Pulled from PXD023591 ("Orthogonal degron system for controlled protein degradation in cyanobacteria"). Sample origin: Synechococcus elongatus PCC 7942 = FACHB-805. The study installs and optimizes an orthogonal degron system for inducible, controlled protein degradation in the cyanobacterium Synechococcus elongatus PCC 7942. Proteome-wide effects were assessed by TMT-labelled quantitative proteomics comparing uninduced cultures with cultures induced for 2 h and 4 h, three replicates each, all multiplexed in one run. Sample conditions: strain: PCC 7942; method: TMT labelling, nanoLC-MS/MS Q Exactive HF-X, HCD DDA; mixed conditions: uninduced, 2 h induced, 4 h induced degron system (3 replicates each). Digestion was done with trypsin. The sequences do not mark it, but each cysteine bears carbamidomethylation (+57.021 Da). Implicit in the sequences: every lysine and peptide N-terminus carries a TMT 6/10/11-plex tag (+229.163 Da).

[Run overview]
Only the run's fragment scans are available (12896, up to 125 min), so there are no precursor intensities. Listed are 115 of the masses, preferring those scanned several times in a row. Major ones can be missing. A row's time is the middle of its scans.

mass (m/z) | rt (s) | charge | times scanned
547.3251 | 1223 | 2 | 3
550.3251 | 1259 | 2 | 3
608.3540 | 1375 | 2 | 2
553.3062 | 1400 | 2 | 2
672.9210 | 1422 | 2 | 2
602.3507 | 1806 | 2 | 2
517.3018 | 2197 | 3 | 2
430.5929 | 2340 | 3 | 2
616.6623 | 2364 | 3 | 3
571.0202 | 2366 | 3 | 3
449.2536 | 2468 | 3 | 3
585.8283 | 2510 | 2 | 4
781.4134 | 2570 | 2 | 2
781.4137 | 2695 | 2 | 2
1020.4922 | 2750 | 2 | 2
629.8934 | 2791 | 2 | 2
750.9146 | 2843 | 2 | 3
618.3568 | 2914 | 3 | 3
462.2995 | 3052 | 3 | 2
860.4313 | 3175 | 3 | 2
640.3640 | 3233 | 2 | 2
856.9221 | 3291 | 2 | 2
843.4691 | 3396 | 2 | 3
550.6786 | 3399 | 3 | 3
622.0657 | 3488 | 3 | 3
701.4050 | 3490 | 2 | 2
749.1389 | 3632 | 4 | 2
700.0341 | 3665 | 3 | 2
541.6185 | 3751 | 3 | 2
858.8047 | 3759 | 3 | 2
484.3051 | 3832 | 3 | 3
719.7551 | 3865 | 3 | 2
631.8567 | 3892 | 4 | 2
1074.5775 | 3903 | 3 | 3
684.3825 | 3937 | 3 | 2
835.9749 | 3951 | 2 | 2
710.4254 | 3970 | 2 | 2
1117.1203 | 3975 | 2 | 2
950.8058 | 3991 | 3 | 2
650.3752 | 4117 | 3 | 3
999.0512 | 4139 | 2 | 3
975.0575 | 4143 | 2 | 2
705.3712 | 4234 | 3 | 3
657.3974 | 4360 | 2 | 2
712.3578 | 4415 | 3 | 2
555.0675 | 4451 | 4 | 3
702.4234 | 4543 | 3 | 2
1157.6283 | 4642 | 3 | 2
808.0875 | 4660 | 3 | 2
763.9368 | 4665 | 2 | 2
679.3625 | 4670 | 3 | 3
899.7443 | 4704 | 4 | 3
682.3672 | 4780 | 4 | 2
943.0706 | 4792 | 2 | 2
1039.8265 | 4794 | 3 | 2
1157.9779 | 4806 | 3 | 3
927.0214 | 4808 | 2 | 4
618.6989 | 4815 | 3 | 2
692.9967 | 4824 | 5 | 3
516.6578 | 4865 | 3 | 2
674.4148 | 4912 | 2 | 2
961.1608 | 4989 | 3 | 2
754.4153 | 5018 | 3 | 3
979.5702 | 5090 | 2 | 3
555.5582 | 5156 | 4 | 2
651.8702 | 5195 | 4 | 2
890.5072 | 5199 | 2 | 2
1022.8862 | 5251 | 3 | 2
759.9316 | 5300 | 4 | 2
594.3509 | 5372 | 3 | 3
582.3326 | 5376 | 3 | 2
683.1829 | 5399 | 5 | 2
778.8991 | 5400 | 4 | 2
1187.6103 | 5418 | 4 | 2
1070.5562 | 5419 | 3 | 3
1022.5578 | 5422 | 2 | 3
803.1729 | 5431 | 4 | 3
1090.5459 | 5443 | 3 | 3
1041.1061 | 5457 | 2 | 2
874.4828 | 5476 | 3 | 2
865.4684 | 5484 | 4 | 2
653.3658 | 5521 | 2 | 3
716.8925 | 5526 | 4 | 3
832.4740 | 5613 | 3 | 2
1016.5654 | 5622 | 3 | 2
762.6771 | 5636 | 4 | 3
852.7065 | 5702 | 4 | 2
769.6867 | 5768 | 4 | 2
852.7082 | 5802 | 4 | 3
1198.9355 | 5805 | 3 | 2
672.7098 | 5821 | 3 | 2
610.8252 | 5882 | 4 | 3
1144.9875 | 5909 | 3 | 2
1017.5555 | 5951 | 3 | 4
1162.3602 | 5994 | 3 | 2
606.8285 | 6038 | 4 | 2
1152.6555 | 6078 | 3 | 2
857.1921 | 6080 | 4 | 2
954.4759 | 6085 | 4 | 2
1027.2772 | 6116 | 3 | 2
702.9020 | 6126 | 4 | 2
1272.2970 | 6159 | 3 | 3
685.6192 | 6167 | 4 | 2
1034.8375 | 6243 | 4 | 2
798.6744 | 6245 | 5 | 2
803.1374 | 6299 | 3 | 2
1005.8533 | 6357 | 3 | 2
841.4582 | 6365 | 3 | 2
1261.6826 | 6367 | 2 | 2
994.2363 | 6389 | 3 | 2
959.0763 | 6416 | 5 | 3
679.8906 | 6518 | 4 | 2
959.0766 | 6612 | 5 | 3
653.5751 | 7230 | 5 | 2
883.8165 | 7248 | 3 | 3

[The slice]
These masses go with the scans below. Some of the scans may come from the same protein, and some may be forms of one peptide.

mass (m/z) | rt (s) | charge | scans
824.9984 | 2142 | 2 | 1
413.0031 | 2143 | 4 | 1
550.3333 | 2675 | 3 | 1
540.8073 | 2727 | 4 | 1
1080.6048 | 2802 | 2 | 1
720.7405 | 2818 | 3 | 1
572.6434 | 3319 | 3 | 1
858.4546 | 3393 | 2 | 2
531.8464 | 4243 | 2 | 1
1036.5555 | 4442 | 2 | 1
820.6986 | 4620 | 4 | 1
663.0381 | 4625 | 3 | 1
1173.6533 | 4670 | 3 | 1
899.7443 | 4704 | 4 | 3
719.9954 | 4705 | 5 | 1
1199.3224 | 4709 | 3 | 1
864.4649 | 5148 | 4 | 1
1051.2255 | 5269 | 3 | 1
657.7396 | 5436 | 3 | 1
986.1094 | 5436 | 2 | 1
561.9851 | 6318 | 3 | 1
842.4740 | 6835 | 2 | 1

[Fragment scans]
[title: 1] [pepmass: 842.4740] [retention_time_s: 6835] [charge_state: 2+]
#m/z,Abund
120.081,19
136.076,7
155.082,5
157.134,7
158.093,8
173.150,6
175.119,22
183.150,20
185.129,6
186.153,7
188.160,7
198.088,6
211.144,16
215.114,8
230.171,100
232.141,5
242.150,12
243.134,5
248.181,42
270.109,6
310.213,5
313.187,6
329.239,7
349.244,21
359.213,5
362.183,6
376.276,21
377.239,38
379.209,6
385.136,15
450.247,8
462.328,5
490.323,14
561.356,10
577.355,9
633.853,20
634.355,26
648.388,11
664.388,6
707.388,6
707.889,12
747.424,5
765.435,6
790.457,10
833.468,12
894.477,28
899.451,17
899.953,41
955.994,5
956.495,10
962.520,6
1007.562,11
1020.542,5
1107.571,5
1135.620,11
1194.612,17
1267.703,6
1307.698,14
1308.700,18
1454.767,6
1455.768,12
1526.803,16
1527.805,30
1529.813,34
Explained peaks:
imm(F): 120.081
y1-NH3: 158.093
y1: 175.119
y2-NH3: 215.114
intact tag: 230.171
y2: 232.141
a1: 349.244
y3-NH3: 362.183
b1: 377.239
y3: 379.209
y4: 450.247
a2: 462.328
b2: 490.323
b3: 577.355
b4: 664.388
b5-H2O: 747.424
b5: 765.435
y7: 790.457
p-H2O(2+): 833.468
b6: 894.477
b7: 1007.562
y9: 1020.542
y10: 1107.571
b8: 1135.620
y11: 1194.612
y12: 1307.698
y12 13C: 1308.700
Interpretation: FLSSTELQVAFGR [99%]

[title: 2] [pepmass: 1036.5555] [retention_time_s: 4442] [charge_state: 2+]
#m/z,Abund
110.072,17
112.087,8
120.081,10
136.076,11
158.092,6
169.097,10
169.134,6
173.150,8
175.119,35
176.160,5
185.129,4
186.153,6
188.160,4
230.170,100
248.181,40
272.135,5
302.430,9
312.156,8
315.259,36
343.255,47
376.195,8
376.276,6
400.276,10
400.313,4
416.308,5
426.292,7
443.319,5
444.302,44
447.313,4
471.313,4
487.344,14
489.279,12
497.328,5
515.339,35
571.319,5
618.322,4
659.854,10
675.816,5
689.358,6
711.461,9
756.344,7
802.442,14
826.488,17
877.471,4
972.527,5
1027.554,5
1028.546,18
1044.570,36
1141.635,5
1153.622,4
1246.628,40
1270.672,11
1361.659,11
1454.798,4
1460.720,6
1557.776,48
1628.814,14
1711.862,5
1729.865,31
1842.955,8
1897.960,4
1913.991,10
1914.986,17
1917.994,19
Explained peaks:
imm(R-NH3): 112.087
y1-NH3: 158.092
internal AP: 169.097
y1: 175.119
internal IA: 185.129
intact tag: 230.170
y2-NH3: 272.135
internal PVD: 312.156
a1: 315.259
b1: 343.255
y3: 376.195
a2: 416.308
b2-H2O: 426.292
b2: 444.302
a3: 487.344
y4: 489.279
b3-H2O: 497.328
b3: 515.339
y5: 618.322
y6: 689.358
b5: 711.461
y7: 802.442
b6: 826.488
p-H2O(2+): 1027.554
b8: 1028.546
y9: 1044.570
b9: 1141.635
y11: 1246.628
b10: 1270.672
y12: 1361.659
b12: 1454.798
y13: 1460.720
y14: 1557.776
y15: 1628.814
y16-H2O: 1711.862
y16: 1729.865
Interpretation: ITAPVDSDLEIAEISNR [99%]

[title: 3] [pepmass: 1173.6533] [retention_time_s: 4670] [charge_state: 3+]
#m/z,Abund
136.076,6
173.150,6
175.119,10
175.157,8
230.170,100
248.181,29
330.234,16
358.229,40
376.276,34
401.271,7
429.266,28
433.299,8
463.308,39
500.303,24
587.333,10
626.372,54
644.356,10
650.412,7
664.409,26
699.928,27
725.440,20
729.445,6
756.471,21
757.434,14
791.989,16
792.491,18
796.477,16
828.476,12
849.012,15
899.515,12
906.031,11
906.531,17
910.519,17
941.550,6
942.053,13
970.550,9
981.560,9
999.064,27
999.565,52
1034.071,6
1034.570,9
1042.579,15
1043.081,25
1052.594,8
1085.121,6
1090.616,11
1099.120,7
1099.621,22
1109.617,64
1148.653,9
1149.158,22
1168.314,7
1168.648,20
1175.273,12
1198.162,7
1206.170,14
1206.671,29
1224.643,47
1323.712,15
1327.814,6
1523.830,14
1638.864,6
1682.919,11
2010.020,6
Explained peaks:
imm(Y): 136.076
intact tag: 230.170
a1: 330.234
b1: 358.229
y1: 376.276
a2: 401.271
b2: 429.266
y2: 463.308
b3: 500.303
b4: 587.333
y3: 626.372
b5: 644.356
b10(2+): 664.409
b11(2+): 699.928
y4: 725.440
a6: 729.445
b12(2+): 756.471
b6: 757.434
b13(2+): 791.989
b13(2+) 13C: 792.491
y5: 796.477
b7: 828.476
b14(2+): 849.012
b8: 899.515
b15(2+): 906.031
b15(2+) 13C: 906.531
y6: 910.519
b16(2+): 941.550
b16(2+) 13C: 942.053
b9: 970.550
y7: 981.560
b17(2+): 999.064
b17(2+) 13C: 999.565
b18-NH3(2+): 1034.071
b18-NH3(2+) 13C: 1034.570
b18(2+): 1042.579
b18(2+) 13C: 1043.081
y8: 1052.594
b19-NH3(2+): 1090.616
b19(2+): 1099.120
y9: 1109.617
b20(2+): 1148.653
b20(2+) 13C: 1149.158
b10: 1327.814
Interpretation: QAASGLAAAKALANNADSLVNGAANAVYSK [99%]

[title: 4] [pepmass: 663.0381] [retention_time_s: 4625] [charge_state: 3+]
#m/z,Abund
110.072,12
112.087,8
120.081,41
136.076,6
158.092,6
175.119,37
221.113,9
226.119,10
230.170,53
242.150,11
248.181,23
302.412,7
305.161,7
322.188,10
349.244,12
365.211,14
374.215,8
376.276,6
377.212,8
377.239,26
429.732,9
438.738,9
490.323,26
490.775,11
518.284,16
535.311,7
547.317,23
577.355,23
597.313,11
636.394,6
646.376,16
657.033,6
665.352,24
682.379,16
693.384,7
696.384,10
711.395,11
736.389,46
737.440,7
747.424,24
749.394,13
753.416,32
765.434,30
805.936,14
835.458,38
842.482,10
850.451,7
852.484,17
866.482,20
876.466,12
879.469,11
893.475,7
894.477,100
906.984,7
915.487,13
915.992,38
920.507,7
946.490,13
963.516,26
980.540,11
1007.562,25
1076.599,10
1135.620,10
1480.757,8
Compared with scan 1, the neutral mass is about 303.16 Da heavier. The peaks in common include scan 1's b1, b2, b3, b5, b6, b7, b8 and y1. Shifted by that mass: scan 1's y2 to 535.311 (y4 here), y3 to 682.379 (y5 here), y4 to 753.416 (y6 here).
Explained peaks:
imm(R-NH3): 112.087
imm(F): 120.081
y1-NH3: 158.092
y1: 175.119
intact tag: 230.170
internal LQ: 242.150
y2-NH3: 305.161
y2: 322.188
a1: 349.244
y6(2+): 377.212
b1: 377.239
b2: 490.323
y8(2+): 490.775
y4-NH3: 518.284
y4: 535.311
y9(2+): 547.317
b3: 577.355
b4-H2O: 646.376
p-H2O(3+): 657.033
y5-NH3: 665.352
y5: 682.379
y6-NH3: 736.389
a5: 737.440
b5-H2O: 747.424
y13(2+): 749.394
y6: 753.416
b5: 765.434
y14(2+): 805.936
y7-NH3: 835.458
y7: 852.484
a6: 866.482
b6-H2O: 876.466
b6: 894.477
y8-NH3: 963.516
y8: 980.540
b7: 1007.562
y9-NH3: 1076.599
b8: 1135.620
y13-NH3: 1480.757
Interpretation: FLSSTELQVAFGRFR [99%]

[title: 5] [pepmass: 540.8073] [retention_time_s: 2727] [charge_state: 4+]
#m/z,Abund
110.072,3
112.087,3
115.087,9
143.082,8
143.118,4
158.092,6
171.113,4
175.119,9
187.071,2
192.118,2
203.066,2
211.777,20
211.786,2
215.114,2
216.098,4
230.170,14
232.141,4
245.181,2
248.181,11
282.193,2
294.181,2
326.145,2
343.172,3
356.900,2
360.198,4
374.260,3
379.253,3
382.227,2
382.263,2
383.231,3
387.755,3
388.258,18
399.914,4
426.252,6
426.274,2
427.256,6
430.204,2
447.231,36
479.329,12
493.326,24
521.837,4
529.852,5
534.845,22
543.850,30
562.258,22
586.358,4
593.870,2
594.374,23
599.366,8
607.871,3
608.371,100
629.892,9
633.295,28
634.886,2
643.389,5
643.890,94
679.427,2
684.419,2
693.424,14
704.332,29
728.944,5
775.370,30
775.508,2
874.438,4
Explained peaks:
imm(R-NH3): 112.087
internal AA-CO: 115.087
internal AA: 143.082
internal AV-CO: 143.118
y1-NH3: 158.092
internal AV: 171.113
y1: 175.119
internal AD: 187.071
internal DS: 203.066
y2-NH3: 215.114
internal SQ: 216.098
intact tag: 230.170
y2: 232.141
y3-NH3: 343.172
y3: 360.198
b3-H2O(2+): 379.253
b3(2+): 388.258
y4-NH3: 430.204
y4: 447.231
b5(2+): 493.326
b6-H2O(2+): 534.845
b6(2+): 543.850
y5: 562.258
b7-H2O(2+): 599.366
b7(2+): 608.371
y6: 633.295
b8-H2O(2+): 634.886
b8(2+): 643.890
b9-H2O(2+): 684.419
b9(2+): 693.424
y7: 704.332
b10(2+): 728.944
y8: 775.370
b3: 775.508
y9: 874.438
Interpretation: SKTPLTEAVAAADSQGR [99%]

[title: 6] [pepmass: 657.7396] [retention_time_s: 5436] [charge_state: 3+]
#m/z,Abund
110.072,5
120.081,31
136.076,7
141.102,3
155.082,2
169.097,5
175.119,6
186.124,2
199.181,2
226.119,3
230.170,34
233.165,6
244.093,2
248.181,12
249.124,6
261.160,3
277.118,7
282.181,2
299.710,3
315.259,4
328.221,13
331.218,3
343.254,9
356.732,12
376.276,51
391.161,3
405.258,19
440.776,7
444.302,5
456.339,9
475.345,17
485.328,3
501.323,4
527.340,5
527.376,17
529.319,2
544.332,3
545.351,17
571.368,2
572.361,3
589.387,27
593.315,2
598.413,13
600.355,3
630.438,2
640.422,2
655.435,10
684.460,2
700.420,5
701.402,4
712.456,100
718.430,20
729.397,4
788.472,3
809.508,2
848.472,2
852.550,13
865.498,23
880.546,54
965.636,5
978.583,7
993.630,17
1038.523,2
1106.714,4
Explained peaks:
imm(F): 120.081
internal PA-CO: 141.102
internal GP: 155.082
internal PA: 169.097
internal GPA: 226.119
intact tag: 230.170
internal LF-CO: 233.165
internal EN: 244.093
internal FE-CO: 249.124
internal LF: 261.160
internal FE: 277.118
internal PAL: 282.181
a1: 315.259
b1: 343.254
y1: 376.276
internal FEN: 391.161
b2: 456.339
y2: 475.345
b3: 527.376
y3-NH3: 572.361
y3: 589.387
b4: 598.413
b5: 655.435
a6: 684.460
y4-H2O: 700.420
y4-NH3: 701.402
b6: 712.456
y4: 718.430
b7: 809.508
y5-NH3: 848.472
a8: 852.550
y5: 865.498
b8: 880.546
a9: 965.636
y6: 978.583
b9: 993.630
b10: 1106.714
Interpretation: LLAAGGPALLFENVK [99%]

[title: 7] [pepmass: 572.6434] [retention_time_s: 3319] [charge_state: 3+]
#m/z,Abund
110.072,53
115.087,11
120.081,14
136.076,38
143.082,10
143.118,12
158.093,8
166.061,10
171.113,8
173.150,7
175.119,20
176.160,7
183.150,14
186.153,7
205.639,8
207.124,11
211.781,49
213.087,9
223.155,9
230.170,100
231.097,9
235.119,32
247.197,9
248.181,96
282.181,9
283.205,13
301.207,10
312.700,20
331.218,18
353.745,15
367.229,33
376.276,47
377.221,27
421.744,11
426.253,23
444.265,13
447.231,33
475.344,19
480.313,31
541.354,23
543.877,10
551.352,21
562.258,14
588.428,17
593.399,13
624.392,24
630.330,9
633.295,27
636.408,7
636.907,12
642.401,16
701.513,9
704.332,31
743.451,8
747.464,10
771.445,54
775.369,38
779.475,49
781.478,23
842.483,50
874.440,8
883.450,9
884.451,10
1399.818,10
Relative to scan 5, this peptide measures about 444.29 Da lighter. The peaks in common include that scan's y1, y4, y5, y6, y7, y8 and y9. Shifted by that mass: that scan's b3 to 331.218 (b1 here).
Explained peaks:
y1-NH3: 158.093
y1: 175.119
intact tag: 230.170
b1: 331.218
y4: 447.231
b3: 541.354
y5: 562.258
b4-H2O: 624.392
y6: 633.295
b4: 642.401
y7: 704.332
a5: 743.451
b5: 771.445
y8: 775.369
b6: 842.483
y9: 874.440
Interpretation: TPLTEAVAAADSQGR [99%]

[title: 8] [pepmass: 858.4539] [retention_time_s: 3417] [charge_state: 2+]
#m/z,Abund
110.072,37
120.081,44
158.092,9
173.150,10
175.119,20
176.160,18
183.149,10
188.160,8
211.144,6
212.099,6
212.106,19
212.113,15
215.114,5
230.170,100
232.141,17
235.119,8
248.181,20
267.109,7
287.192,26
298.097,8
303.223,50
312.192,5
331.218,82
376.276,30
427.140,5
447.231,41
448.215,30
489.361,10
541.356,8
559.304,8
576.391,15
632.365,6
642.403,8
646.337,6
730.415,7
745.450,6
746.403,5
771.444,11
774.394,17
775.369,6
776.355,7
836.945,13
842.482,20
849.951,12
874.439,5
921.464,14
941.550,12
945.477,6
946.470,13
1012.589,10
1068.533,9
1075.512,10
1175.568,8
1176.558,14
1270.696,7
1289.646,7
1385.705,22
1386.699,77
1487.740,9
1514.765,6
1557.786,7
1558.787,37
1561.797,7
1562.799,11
Same neutral mass as scan 7, in a different charge state, but 2 min later. The peaks in common include that scan's b3, b4, b5, b6, y1, y4, y8 and y9.
Explained peaks:
y1-NH3: 158.092
y1: 175.119
y2-NH3: 215.114
intact tag: 230.170
y2: 232.141
a1: 303.223
internal PLT: 312.192
b1: 331.218
y4: 447.231
b3: 541.356
b4: 642.403
b5: 771.444
y8: 775.369
b6: 842.482
p-NH3(2+): 849.951
y9: 874.439
b7: 941.550
y10: 945.477
b8: 1012.589
y12: 1175.568
y14: 1385.705
Interpretation: TPLTEAVAAADSQGR [90%]

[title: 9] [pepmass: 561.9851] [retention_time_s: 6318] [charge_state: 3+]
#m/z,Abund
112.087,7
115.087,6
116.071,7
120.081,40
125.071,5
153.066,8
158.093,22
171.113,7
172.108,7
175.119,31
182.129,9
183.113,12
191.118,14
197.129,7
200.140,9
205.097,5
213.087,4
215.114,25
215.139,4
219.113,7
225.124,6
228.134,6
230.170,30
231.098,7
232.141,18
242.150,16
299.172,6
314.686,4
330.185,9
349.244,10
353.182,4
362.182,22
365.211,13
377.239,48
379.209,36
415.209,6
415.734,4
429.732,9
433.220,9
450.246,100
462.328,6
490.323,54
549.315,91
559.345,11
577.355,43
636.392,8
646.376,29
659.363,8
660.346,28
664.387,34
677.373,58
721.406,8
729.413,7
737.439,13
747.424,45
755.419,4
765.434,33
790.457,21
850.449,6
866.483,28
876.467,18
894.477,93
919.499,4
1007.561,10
The same neutral mass as scan 1, at another charge, but 9 min earlier. The peaks in common include scan 1's b5, b6, b7, y1, y2, y3, y4 and y7.
Explained peaks:
imm(R-NH3): 112.087
imm(F): 120.081
y1-NH3: 158.093
internal VA: 171.113
y1: 175.119
internal AF-CO: 191.118
internal QV-CO: 200.140
internal FG: 205.097
internal TE-H2O: 213.087
y2-NH3: 215.114
internal AF: 219.113
internal QV: 228.134
intact tag: 230.170
internal TE: 231.098
y2: 232.141
internal LQ: 242.150
internal QVA: 299.172
a1: 349.244
y3-NH3: 362.182
b1: 377.239
y3: 379.209
y4-NH3: 433.220
y4: 450.246
a2: 462.328
b2: 490.323
y5: 549.315
b3-H2O: 559.345
b3: 577.355
a4: 636.392
b4-H2O: 646.376
y6-NH3: 660.346
b4: 664.387
y6: 677.373
a5: 737.439
b5-H2O: 747.424
b5: 765.434
y7: 790.457
a6: 866.483
b6-H2O: 876.467
b6: 894.477
y8: 919.499
b7: 1007.561
Interpretation: FLSSTELQVAFGR [99%]

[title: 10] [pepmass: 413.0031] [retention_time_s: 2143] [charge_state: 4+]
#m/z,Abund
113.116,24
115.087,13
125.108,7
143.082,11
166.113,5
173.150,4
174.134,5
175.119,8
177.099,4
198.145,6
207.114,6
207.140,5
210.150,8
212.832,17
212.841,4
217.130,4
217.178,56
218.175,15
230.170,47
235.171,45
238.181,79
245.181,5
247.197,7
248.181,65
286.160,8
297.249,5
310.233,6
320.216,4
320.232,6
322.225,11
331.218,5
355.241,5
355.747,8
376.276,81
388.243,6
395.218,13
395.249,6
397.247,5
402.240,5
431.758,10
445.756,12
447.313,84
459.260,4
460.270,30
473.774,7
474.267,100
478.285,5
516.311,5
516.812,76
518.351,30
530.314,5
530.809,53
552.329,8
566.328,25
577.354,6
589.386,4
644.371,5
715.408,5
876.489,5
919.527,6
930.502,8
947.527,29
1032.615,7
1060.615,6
Explained peaks:
intact tag: 230.170
y1: 376.276
b5(2+): 402.240
b6(2+): 445.756
y2: 447.313
b7(2+): 474.267
b2-NH3: 516.311
y3: 518.351
b8(2+): 530.809
b9(2+): 566.328
y4: 589.386
b3-NH3: 644.371
b4-NH3: 715.408
a7: 919.527
b7-NH3: 930.502
b7: 947.527
a8: 1032.615
b8: 1060.615
Interpretation: FRQAASGLAAAK [99%]

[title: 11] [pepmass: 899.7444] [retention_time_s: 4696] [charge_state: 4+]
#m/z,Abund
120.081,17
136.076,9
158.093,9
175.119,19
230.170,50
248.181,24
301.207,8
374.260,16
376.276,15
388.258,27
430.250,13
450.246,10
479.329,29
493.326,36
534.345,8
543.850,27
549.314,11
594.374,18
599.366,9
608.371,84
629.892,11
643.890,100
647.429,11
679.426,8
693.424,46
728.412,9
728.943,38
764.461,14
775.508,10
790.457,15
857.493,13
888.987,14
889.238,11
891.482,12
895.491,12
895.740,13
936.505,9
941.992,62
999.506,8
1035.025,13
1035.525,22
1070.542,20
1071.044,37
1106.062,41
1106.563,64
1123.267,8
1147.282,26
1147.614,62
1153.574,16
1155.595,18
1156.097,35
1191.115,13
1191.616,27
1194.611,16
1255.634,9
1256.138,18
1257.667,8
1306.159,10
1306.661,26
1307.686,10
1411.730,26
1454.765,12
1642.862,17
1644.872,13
Compared with scan 5, this peptide measures about 1435.75 Da heavier. Shared peaks include that scan's b3(2+), b5(2+), b6(2+), b7(2+), b8(2+), b9(2+), b10(2+) and y1.
Explained peaks:
imm(F): 120.081
y1-NH3: 158.093
y1: 175.119
intact tag: 230.170
b3(2+): 388.258
y4: 450.246
b5(2+): 493.326
b6(2+): 543.850
y5: 549.314
b7-H2O(2+): 599.366
b7(2+): 608.371
b8(2+): 643.890
b9(2+): 693.424
b10(2+): 728.943
b11(2+): 764.461
b3: 775.508
y7: 790.457
b13(2+): 857.493
p-NH3(4+): 895.491
p-NH3(4+) 13C: 895.740
y17(2+): 941.992
y18(2+): 999.506
y19(2+): 1035.025
y19(2+) 13C: 1035.525
y20(2+): 1070.542
y20(2+) 13C: 1071.044
y21(2+): 1106.062
y21(2+) 13C: 1106.563
y22(2+): 1155.595
y22(2+) 13C: 1156.097
y23(2+): 1191.115
y23(2+) 13C: 1191.616
y11: 1194.611
y24(2+): 1255.634
y24(2+) 13C: 1256.138
y25(2+): 1306.159
y25(2+) 13C: 1306.661
y12: 1307.686
y13: 1454.765
Interpretation: SKTPLTEAVAAADSQGRFLSSTELQVAFGR [99%]
Probably co-isolated: AEINAYFDISAK [z=2] - y1 376.276, b2 430.250, y3 534.345, y4 647.429, b5 728.412, b6 891.482, b8 1153.574, y9 1257.667

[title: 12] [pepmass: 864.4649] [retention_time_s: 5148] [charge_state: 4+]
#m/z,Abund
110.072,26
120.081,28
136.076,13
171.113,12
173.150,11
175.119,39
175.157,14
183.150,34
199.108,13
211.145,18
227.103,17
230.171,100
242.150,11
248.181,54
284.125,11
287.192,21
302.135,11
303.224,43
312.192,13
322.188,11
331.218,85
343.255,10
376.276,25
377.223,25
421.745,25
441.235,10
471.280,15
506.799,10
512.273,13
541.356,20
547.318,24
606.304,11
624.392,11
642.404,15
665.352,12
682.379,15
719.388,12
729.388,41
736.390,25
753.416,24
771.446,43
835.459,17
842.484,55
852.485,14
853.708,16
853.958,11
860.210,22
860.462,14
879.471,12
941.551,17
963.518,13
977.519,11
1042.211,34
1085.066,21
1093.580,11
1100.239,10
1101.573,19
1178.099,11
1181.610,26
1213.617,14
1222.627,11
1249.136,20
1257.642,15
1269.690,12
Compared with scan 4, the neutral mass is about 1467.74 Da heavier. Recurring here: that scan's y1, y2, y5, y6, y7 and y9(2+).
Explained peaks:
imm(F): 120.081
internal AV: 171.113
y1: 175.119
internal PL-CO: 183.150
internal PL: 211.145
intact tag: 230.171
internal LQ: 242.150
internal TEA-H2O: 284.125
internal TEA: 302.135
a1: 303.224
internal PLT: 312.192
y2: 322.188
b1: 331.218
internal PLTE: 441.235
internal PLTEA: 512.273
b3: 541.356
y9(2+): 547.318
b4-H2O: 624.392
b4: 642.404
y5-NH3: 665.352
y5: 682.379
y19(3+): 729.388
y6-NH3: 736.390
y6: 753.416
b5: 771.446
y7-NH3: 835.459
b6: 842.484
y7: 852.485
p-NH3(4+): 860.210
p-NH3(4+) 13C: 860.462
y15(2+): 879.471
b7: 941.551
y8-NH3: 963.518
y17-NH3(2+): 977.519
y29(3+): 1042.211
y19-NH3(2+): 1085.066
y19(2+): 1093.580
y21-NH3(2+): 1178.099
b21(2+): 1181.610
y22-NH3(2+): 1213.617
y23-NH3(2+): 1249.136
y23(2+): 1257.642
b11: 1269.690
Interpretation: TPLTEAVAAADSQGRFLSSTELQVAFGRFR [90%]

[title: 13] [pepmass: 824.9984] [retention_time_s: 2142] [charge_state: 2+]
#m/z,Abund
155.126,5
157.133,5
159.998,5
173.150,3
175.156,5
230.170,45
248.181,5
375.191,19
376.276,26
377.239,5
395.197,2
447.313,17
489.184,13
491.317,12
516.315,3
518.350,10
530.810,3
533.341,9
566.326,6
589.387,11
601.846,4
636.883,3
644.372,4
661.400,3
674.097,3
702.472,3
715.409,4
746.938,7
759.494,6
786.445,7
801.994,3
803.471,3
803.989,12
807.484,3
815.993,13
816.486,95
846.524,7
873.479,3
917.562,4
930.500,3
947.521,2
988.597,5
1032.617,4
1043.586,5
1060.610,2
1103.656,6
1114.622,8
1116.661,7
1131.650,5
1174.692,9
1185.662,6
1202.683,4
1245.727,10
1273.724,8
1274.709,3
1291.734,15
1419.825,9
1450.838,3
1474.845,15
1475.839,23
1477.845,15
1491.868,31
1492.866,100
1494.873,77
The same neutral mass as scan 10, at another charge and at about the same time. Recurring here: scan 10's b7, b8, b8(2+), b9(2+), y1, y2, y3 and y4.
Explained peaks:
intact tag: 230.170
y1: 376.276
b1: 377.239
y2: 447.313
b2-NH3: 516.315
y3: 518.350
b8(2+): 530.810
b2: 533.341
b9(2+): 566.326
y4: 589.387
b10(2+): 601.846
y11(2+): 636.883
b3-NH3: 644.372
b3: 661.400
y5: 702.472
b4-NH3: 715.409
y6: 759.494
b5-NH3: 786.445
b5: 803.471
p-H2O(2+): 815.993
p-NH3(2+): 816.486
y7: 846.524
b6-NH3: 873.479
y8: 917.562
b7-NH3: 930.500
b7: 947.521
y9: 988.597
a8: 1032.617
b8-NH3: 1043.586
b8: 1060.610
a9: 1103.656
b9-NH3: 1114.622
y10: 1116.661
b9: 1131.650
a10: 1174.692
b10-NH3: 1185.662
b10: 1202.683
a11: 1245.727
b11: 1273.724
Interpretation: FRQAASGLAAAK [99%]

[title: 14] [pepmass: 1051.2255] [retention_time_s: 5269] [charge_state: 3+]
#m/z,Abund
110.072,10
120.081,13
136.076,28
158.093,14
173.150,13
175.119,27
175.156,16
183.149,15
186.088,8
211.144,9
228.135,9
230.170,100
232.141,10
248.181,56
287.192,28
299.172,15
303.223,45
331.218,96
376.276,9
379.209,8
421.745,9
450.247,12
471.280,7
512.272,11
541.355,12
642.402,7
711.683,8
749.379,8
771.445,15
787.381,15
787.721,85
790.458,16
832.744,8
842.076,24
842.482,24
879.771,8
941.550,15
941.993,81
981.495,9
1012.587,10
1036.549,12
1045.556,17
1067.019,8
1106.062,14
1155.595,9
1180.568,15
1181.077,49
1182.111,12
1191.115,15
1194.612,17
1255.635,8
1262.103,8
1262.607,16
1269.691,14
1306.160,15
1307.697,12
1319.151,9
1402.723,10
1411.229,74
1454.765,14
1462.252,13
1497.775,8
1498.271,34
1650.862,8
Compared with scan 12, this peptide measures about 303.18 Da lighter. Shared peaks include scan 12's b1, b3, b4, b5, b6, b7, b11 and y1. Shifted by that mass, divided by the ion's charge: that scan's y5 to 379.209 (y3 here), y6 to 450.247 (y4 here), y19(2+) to 941.993 (y17(2+) here), y23(2+) to 1106.062 (y21(2+) here).
Explained peaks:
imm(F): 120.081
y1-NH3: 158.093
y1: 175.119
internal PL-CO: 183.149
internal QG: 186.088
internal PL: 211.144
internal QV: 228.135
intact tag: 230.170
y2: 232.141
internal QVA: 299.172
a1: 303.223
b1: 331.218
y3: 379.209
y4: 450.247
internal PLTEA: 512.272
b3: 541.355
b4: 642.402
b5: 771.445
y7: 790.458
b6: 842.482
b7: 941.550
y17(2+): 941.993
b8: 1012.587
p-NH3(3+): 1045.556
y21(2+): 1106.062
y22(2+): 1155.595
y23-H2O(2+): 1182.111
y23(2+): 1191.115
y11: 1194.612
y24(2+): 1255.635
b11: 1269.691
y25(2+): 1306.160
y12: 1307.697
y27-NH3(2+): 1402.723
y27(2+): 1411.229
y13: 1454.765
y15-NH3: 1650.862
Interpretation: TPLTEAVAAADSQGRFLSSTELQVAFGR [99%]

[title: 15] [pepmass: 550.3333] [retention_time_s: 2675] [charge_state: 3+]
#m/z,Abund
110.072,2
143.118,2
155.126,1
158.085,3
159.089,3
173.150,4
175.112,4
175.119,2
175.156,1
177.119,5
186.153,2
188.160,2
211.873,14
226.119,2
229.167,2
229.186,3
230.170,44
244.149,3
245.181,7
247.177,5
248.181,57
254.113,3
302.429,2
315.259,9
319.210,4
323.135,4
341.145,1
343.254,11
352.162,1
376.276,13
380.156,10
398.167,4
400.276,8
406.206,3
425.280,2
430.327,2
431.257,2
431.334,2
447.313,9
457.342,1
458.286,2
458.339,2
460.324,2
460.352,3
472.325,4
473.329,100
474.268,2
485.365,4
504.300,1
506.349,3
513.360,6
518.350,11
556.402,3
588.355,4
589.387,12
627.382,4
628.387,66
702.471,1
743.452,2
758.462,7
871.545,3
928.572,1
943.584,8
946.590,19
The same neutral mass as scan 13, at another charge, but 9 min later. Recurring here: scan 13's y1, y2, y3, y4 and y5.
Explained peaks:
intact tag: 230.170
y1: 376.276
y2: 447.313
b7(2+): 474.268
y3: 518.350
y4: 589.387
y5: 702.471
Interpretation: FRQAASGLAAAK [90%]

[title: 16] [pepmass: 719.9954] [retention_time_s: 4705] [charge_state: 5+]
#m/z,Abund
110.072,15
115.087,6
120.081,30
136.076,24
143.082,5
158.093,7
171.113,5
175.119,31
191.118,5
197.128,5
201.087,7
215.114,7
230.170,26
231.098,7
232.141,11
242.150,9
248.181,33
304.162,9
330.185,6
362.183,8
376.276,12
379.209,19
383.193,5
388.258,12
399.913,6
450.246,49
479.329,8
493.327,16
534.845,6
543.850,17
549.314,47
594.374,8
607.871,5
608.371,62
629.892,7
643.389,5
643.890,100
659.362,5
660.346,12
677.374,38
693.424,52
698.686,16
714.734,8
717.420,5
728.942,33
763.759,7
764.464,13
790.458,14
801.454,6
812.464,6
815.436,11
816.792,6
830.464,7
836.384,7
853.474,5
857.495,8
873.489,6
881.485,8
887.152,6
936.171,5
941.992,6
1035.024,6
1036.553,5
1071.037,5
The same neutral mass as scan 11, at another charge and at about the same time. Shared peaks include scan 11's b11(2+), b13(2+), y1, y4, y5, y7, y17(2+) and y19(2+).
Explained peaks:
internal AA-CO: 115.087
imm(F): 120.081
internal AA: 143.082
y1-NH3: 158.093
internal AV: 171.113
y1: 175.119
internal EA: 201.087
y2-NH3: 215.114
intact tag: 230.170
internal TE: 231.098
y2: 232.141
internal LQ: 242.150
y3-NH3: 362.183
y3: 379.209
b3(2+): 388.258
y4: 450.246
b5(2+): 493.327
b6-H2O(2+): 534.845
b6(2+): 543.850
y5: 549.314
b7(2+): 608.371
b8(2+): 643.890
y6-NH3: 660.346
y6: 677.374
b9(2+): 693.424
b17(3+): 714.734
b10(2+): 728.942
b18(3+): 763.759
b11(2+): 764.464
y7: 790.458
b19(3+): 801.454
b20(3+): 830.464
b13(2+): 857.495
b23(3+): 936.171
y17(2+): 941.992
y19(2+): 1035.024
Interpretation: SKTPLTEAVAAADSQGRFLSSTELQVAFGR [99%]

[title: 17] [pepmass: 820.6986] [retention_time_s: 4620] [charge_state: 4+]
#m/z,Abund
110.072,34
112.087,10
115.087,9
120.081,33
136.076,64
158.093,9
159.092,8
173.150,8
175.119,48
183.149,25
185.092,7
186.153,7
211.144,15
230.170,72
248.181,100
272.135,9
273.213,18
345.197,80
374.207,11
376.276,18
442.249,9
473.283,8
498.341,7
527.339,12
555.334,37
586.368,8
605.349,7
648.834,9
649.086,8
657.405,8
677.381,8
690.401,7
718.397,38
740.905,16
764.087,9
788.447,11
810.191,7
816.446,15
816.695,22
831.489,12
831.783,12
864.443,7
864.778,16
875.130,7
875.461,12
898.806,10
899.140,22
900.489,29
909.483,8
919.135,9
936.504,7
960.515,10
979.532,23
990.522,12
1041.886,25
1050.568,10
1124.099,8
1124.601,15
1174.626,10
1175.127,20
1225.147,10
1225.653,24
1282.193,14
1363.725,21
Explained peaks:
imm(R-NH3): 112.087
imm(F): 120.081
imm(Y): 136.076
y1-NH3: 158.093
y1: 175.119
internal PI-CO: 183.149
internal PI: 211.144
intact tag: 230.170
y2-NH3: 272.135
b1: 345.197
internal PIY: 374.207
b2: 442.249
y4: 473.283
a3: 527.339
b3: 555.334
y5: 586.368
y6: 657.405
a4: 690.401
b4: 718.397
b11(2+): 740.905
b16(3+): 764.087
y7: 788.447
p-NH3(4+): 816.446
p-NH3(4+) 13C: 816.695
b5: 831.489
b19(3+): 875.130
b19(3+) 13C: 875.461
b20(3+): 898.806
b20(3+) 13C: 899.140
y14(2+): 900.489
b21(3+): 936.504
y9: 990.522
y17(2+): 1050.568
y18(2+): 1124.099
y18(2+) 13C: 1124.601
y19(2+): 1174.626
y19(2+) 13C: 1175.127
y20(2+): 1225.147
y20(2+) 13C: 1225.653
Interpretation: DPIYLTTFSGRPPKEEAMMAIALNR [99%]

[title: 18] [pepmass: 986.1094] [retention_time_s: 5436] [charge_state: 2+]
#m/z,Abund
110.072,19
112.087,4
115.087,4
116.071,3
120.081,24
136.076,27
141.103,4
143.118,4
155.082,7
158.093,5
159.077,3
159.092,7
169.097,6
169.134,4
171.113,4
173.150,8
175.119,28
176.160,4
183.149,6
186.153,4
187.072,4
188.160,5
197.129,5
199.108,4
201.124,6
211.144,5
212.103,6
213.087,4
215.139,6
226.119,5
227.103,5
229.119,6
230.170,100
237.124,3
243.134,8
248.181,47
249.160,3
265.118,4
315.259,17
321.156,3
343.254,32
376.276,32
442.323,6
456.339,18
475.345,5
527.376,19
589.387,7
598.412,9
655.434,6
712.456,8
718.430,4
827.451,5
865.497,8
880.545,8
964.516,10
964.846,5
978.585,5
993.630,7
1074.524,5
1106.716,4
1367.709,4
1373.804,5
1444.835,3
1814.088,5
The same neutral mass as scan 6, in a different charge state and at about the same time. Shared peaks include that scan's b9, b10, y1, y2, y3, y4, y5 and y6.
Explained peaks:
imm(F): 120.081
internal GGP: 212.103
internal GPA: 226.119
intact tag: 230.170
a1: 315.259
b1: 343.254
y1: 376.276
b2: 456.339
y2: 475.345
b3: 527.376
y3: 589.387
b4: 598.412
b5: 655.434
b6: 712.456
y4: 718.430
y5: 865.497
b8: 880.545
y6: 978.585
b9: 993.630
b10: 1106.716
y11: 1373.804
y12: 1444.835
Interpretation: LLAAGGPALLFENVK [99%]

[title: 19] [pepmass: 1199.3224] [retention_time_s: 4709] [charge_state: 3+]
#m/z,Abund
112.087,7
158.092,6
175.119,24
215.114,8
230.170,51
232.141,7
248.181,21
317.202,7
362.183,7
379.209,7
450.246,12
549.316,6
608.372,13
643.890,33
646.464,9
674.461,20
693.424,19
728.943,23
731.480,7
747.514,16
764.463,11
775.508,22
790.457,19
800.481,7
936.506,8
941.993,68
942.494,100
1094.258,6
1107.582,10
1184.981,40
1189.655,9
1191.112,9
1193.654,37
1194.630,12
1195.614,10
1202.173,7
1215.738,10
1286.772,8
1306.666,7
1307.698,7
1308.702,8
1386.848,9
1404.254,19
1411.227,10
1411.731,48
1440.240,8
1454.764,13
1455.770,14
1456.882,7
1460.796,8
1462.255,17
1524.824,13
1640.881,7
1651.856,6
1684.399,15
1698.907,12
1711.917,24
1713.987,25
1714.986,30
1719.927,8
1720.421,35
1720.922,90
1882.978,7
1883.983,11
Same neutral mass as scan 11, in a different charge state and at about the same time. The peaks in common include that scan's y1, y4, y5, y7, y12, y13, y17(2+) and y23(2+).
Explained peaks:
imm(R-NH3): 112.087
y1-NH3: 158.092
y1: 175.119
y2-NH3: 215.114
intact tag: 230.170
y2: 232.141
b1: 317.202
y3-NH3: 362.183
y3: 379.209
y4: 450.246
y5: 549.316
b7(2+): 608.372
b8(2+): 643.890
a2: 646.464
b2: 674.461
b9(2+): 693.424
b10(2+): 728.943
a3: 747.514
b11(2+): 764.463
b3: 775.508
y7: 790.457
y17(2+): 941.993
y17(2+) 13C: 942.494
y10: 1107.582
y23(2+): 1191.112
p-NH3(3+): 1193.654
b7: 1215.738
b8: 1286.772
y12: 1307.698
y12 13C: 1308.702
y27(2+): 1411.227
y13: 1454.764
y13 13C: 1455.770
b10: 1456.882
b13: 1713.987
b13 13C: 1714.986
y17: 1882.978
y17 13C: 1883.983
Interpretation: SKTPLTEAVAAADSQGRFLSSTELQVAFGR [99%]

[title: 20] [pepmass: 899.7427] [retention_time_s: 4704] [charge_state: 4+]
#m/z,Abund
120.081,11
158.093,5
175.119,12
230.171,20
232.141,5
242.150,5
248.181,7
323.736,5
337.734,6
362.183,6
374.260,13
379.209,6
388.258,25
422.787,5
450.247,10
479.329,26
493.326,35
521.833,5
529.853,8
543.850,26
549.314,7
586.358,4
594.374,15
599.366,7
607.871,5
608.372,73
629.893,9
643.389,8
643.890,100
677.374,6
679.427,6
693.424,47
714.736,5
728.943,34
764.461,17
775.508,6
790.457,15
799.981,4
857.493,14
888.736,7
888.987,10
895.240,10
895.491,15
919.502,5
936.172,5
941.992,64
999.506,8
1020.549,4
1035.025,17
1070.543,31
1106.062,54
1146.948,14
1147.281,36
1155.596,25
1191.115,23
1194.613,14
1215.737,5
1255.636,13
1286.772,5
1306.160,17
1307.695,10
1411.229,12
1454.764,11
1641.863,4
The same neutral mass as scan 16, in a different charge state and at about the same time. Shared peaks include that scan's y2, y3, y4, y5, y6, y7, y17(2+) and y19(2+).
Explained peaks:
imm(F): 120.081
y1-NH3: 158.093
y1: 175.119
intact tag: 230.171
y2: 232.141
internal LQ: 242.150
b2(2+): 337.734
y3-NH3: 362.183
y3: 379.209
b3(2+): 388.258
y4: 450.247
b5(2+): 493.326
b6(2+): 543.850
y5: 549.314
b7-H2O(2+): 599.366
b7(2+): 608.372
b8(2+): 643.890
y6: 677.374
b9(2+): 693.424
b17(3+): 714.736
b10(2+): 728.943
b11(2+): 764.461
b3: 775.508
y7: 790.457
b12(2+): 799.981
b13(2+): 857.493
p-H2O(4+): 895.240
p-NH3(4+): 895.491
y8: 919.502
b23(3+): 936.172
y17(2+): 941.992
y18(2+): 999.506
y9: 1020.549
y19(2+): 1035.025
y20(2+): 1070.543
y21(2+): 1106.062
y22(2+): 1155.596
y23(2+): 1191.115
y11: 1194.613
b7: 1215.737
y24(2+): 1255.636
b8: 1286.772
y25(2+): 1306.160
y12: 1307.695
y27(2+): 1411.229
y13: 1454.764
Interpretation: SKTPLTEAVAAADSQGRFLSSTELQVAFGR [98%]

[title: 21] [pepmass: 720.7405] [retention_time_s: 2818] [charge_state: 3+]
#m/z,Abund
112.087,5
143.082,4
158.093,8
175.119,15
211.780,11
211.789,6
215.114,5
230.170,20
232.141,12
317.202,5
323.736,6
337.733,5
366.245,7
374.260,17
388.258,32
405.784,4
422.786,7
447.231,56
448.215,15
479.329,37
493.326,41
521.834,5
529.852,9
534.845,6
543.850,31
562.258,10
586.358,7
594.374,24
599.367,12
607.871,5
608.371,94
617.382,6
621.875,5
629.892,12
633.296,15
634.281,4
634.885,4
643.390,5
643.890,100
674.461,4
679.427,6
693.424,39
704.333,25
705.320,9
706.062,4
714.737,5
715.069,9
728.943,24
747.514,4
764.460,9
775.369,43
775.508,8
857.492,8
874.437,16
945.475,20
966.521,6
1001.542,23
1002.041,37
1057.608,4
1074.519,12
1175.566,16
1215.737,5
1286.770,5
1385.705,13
The same neutral mass as scan 5, in a different charge state, but 2 min later. Recurring here: scan 5's y1, y2, y4, y5, y6, y7, y8 and y9.
Explained peaks:
imm(R-NH3): 112.087
internal AA: 143.082
y1-NH3: 158.093
y1: 175.119
y2-NH3: 215.114
intact tag: 230.170
y2: 232.141
b1: 317.202
b2(2+): 337.733
b3(2+): 388.258
y4: 447.231
b5(2+): 493.326
b6-H2O(2+): 534.845
b6(2+): 543.850
y5: 562.258
b7-H2O(2+): 599.367
b7(2+): 608.371
y6: 633.296
b8-H2O(2+): 634.885
b8(2+): 643.890
b2: 674.461
b9(2+): 693.424
y7: 704.333
p-H2O(3+): 714.737
p-NH3(3+): 715.069
b10(2+): 728.943
a3: 747.514
b11(2+): 764.460
y8: 775.369
b3: 775.508
b13(2+): 857.492
y9: 874.437
y10: 945.475
y11: 1074.519
y12: 1175.566
b7: 1215.737
b8: 1286.770
y14: 1385.705
Interpretation: SKTPLTEAVAAADSQGR [99%]

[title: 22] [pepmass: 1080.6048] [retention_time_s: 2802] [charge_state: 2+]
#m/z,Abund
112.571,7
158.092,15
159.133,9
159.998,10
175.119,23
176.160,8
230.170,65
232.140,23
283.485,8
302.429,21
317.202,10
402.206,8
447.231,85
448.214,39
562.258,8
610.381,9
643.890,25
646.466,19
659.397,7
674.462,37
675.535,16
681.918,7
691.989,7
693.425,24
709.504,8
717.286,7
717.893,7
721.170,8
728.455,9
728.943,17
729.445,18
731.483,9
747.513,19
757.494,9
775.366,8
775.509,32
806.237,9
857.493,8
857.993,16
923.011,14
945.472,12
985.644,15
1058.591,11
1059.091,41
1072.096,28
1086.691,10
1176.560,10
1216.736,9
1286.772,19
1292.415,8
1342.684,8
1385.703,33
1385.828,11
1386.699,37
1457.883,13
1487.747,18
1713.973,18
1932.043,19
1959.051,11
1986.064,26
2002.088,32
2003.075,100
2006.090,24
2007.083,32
Same neutral mass as scan 21, at another charge and at about the same time. Shared peaks include scan 21's b13(2+), y1, y2, y4, y5, y8, y10 and y14.
Explained peaks:
y1-NH3: 158.092
y1: 175.119
intact tag: 230.170
y2: 232.140
b1: 317.202
y4: 447.231
y5: 562.258
b8(2+): 643.890
a2: 646.466
b2: 674.462
b9(2+): 693.425
b10(2+): 728.943
b10(2+) 13C: 729.445
a3: 747.513
b3-H2O: 757.494
y8: 775.366
b3: 775.509
b13(2+): 857.493
y10: 945.472
b5: 985.644
p-NH3(2+): 1072.096
b6: 1086.691
b8: 1286.772
y14: 1385.703
b9: 1385.828
y14 13C: 1386.699
b13: 1713.973
Interpretation: SKTPLTEAVAAADSQGR [99%]

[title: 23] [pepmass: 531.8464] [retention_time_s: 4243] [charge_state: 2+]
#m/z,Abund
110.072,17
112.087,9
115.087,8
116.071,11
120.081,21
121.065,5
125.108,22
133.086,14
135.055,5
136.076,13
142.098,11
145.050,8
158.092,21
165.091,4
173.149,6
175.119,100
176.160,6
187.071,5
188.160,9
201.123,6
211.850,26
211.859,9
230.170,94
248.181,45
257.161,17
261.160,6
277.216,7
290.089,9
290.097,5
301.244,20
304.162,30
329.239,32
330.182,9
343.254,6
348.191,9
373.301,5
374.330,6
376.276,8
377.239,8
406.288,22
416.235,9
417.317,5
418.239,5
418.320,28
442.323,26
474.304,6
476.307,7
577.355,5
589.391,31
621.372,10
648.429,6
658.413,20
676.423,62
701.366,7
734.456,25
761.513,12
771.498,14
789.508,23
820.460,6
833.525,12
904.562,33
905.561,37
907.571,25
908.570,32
Explained peaks:
imm(R-NH3): 112.087
imm(F): 120.081
y1-NH3: 158.092
y1: 175.119
intact tag: 230.170
y2-NH3: 257.161
a1: 301.244
b1: 329.239
internal LFS-H2O: 330.182
internal LFS: 348.191
b2: 442.323
y4: 474.304
b3: 589.391
y5: 621.372
a4: 648.429
b4-H2O: 658.413
b4: 676.423
y6: 734.456
a5: 761.513
b5-H2O: 771.498
b5: 789.508
Interpretation: VLFSLVR [90%]

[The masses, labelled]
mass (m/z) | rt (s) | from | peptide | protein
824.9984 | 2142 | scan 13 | FRQAASGLAAAK | cpcA1 (or a close relative)
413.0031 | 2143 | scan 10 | FRQAASGLAAAK | cpcA1 (or a close relative)
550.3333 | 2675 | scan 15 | FRQAASGLAAAK | cpcA1 (or a close relative)
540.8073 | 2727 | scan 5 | SKTPLTEAVAAADSQGR | cpcA1 (or a close relative)
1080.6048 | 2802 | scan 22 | SKTPLTEAVAAADSQGR | cpcA1 (or a close relative)
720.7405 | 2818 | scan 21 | SKTPLTEAVAAADSQGR | cpcA1 (or a close relative)
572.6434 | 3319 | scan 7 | TPLTEAVAAADSQGR | cpcA1 (or a close relative)
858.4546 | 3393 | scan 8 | TPLTEAVAAADSQGR | cpcA1 (or a close relative)
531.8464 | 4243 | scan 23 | VLFSLVR | 3-octaprenyl-4hydroxybenzoate decarboxylase (Q31K01)
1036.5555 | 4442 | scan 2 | ITAPVDSDLEIAEISNR | 3-octaprenyl-4hydroxybenzoate decarboxylase (Q31K01)
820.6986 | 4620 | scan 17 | DPIYLTTFSGRPPKEEAMMAIALNR | 3-octaprenyl-4hydroxybenzoate decarboxylase (Q31K01)
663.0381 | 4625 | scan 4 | FLSSTELQVAFGRFR | cpcA1
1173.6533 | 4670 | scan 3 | QAASGLAAAKALANNADSLVNGAANAVYSK | cpcA1 (or a close relative)
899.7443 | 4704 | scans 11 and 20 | SKTPLTEAVAAADSQGRFLSSTELQVAFGR | cpcA1
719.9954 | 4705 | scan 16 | SKTPLTEAVAAADSQGRFLSSTELQVAFGR | cpcA1
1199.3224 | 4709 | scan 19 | SKTPLTEAVAAADSQGRFLSSTELQVAFGR | cpcA1
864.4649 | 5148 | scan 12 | TPLTEAVAAADSQGRFLSSTELQVAFGRFR | cpcA1
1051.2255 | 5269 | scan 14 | TPLTEAVAAADSQGRFLSSTELQVAFGR | cpcA1
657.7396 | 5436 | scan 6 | LLAAGGPALLFENVK | 3-octaprenyl-4hydroxybenzoate decarboxylase (Q31K01)
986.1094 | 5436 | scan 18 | LLAAGGPALLFENVK | 3-octaprenyl-4hydroxybenzoate decarboxylase (Q31K01)
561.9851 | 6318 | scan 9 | FLSSTELQVAFGR | cpcA1
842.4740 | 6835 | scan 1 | FLSSTELQVAFGR | cpcA1

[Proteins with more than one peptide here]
- Scans 1, 3, 4, 5, 7, 8, 9, 10, 11, 12, 13, 14, 15, 16, 19, 20, 21 and 22: 9 peptides of C-phycocyanin alpha subunit (cpcA1, P13530). These scans cover residues 2-63 of its 163 residues. 4 of the peptides could also come from a close relative.
- Scans 2, 6, 17, 18 and 23: 4 peptides of 3-octaprenyl-4hydroxybenzoate decarboxylase (Synpcc7942_2588, Q31K01). These scans cover residues 21-52, 109-115 and 308-332 of its 506 residues.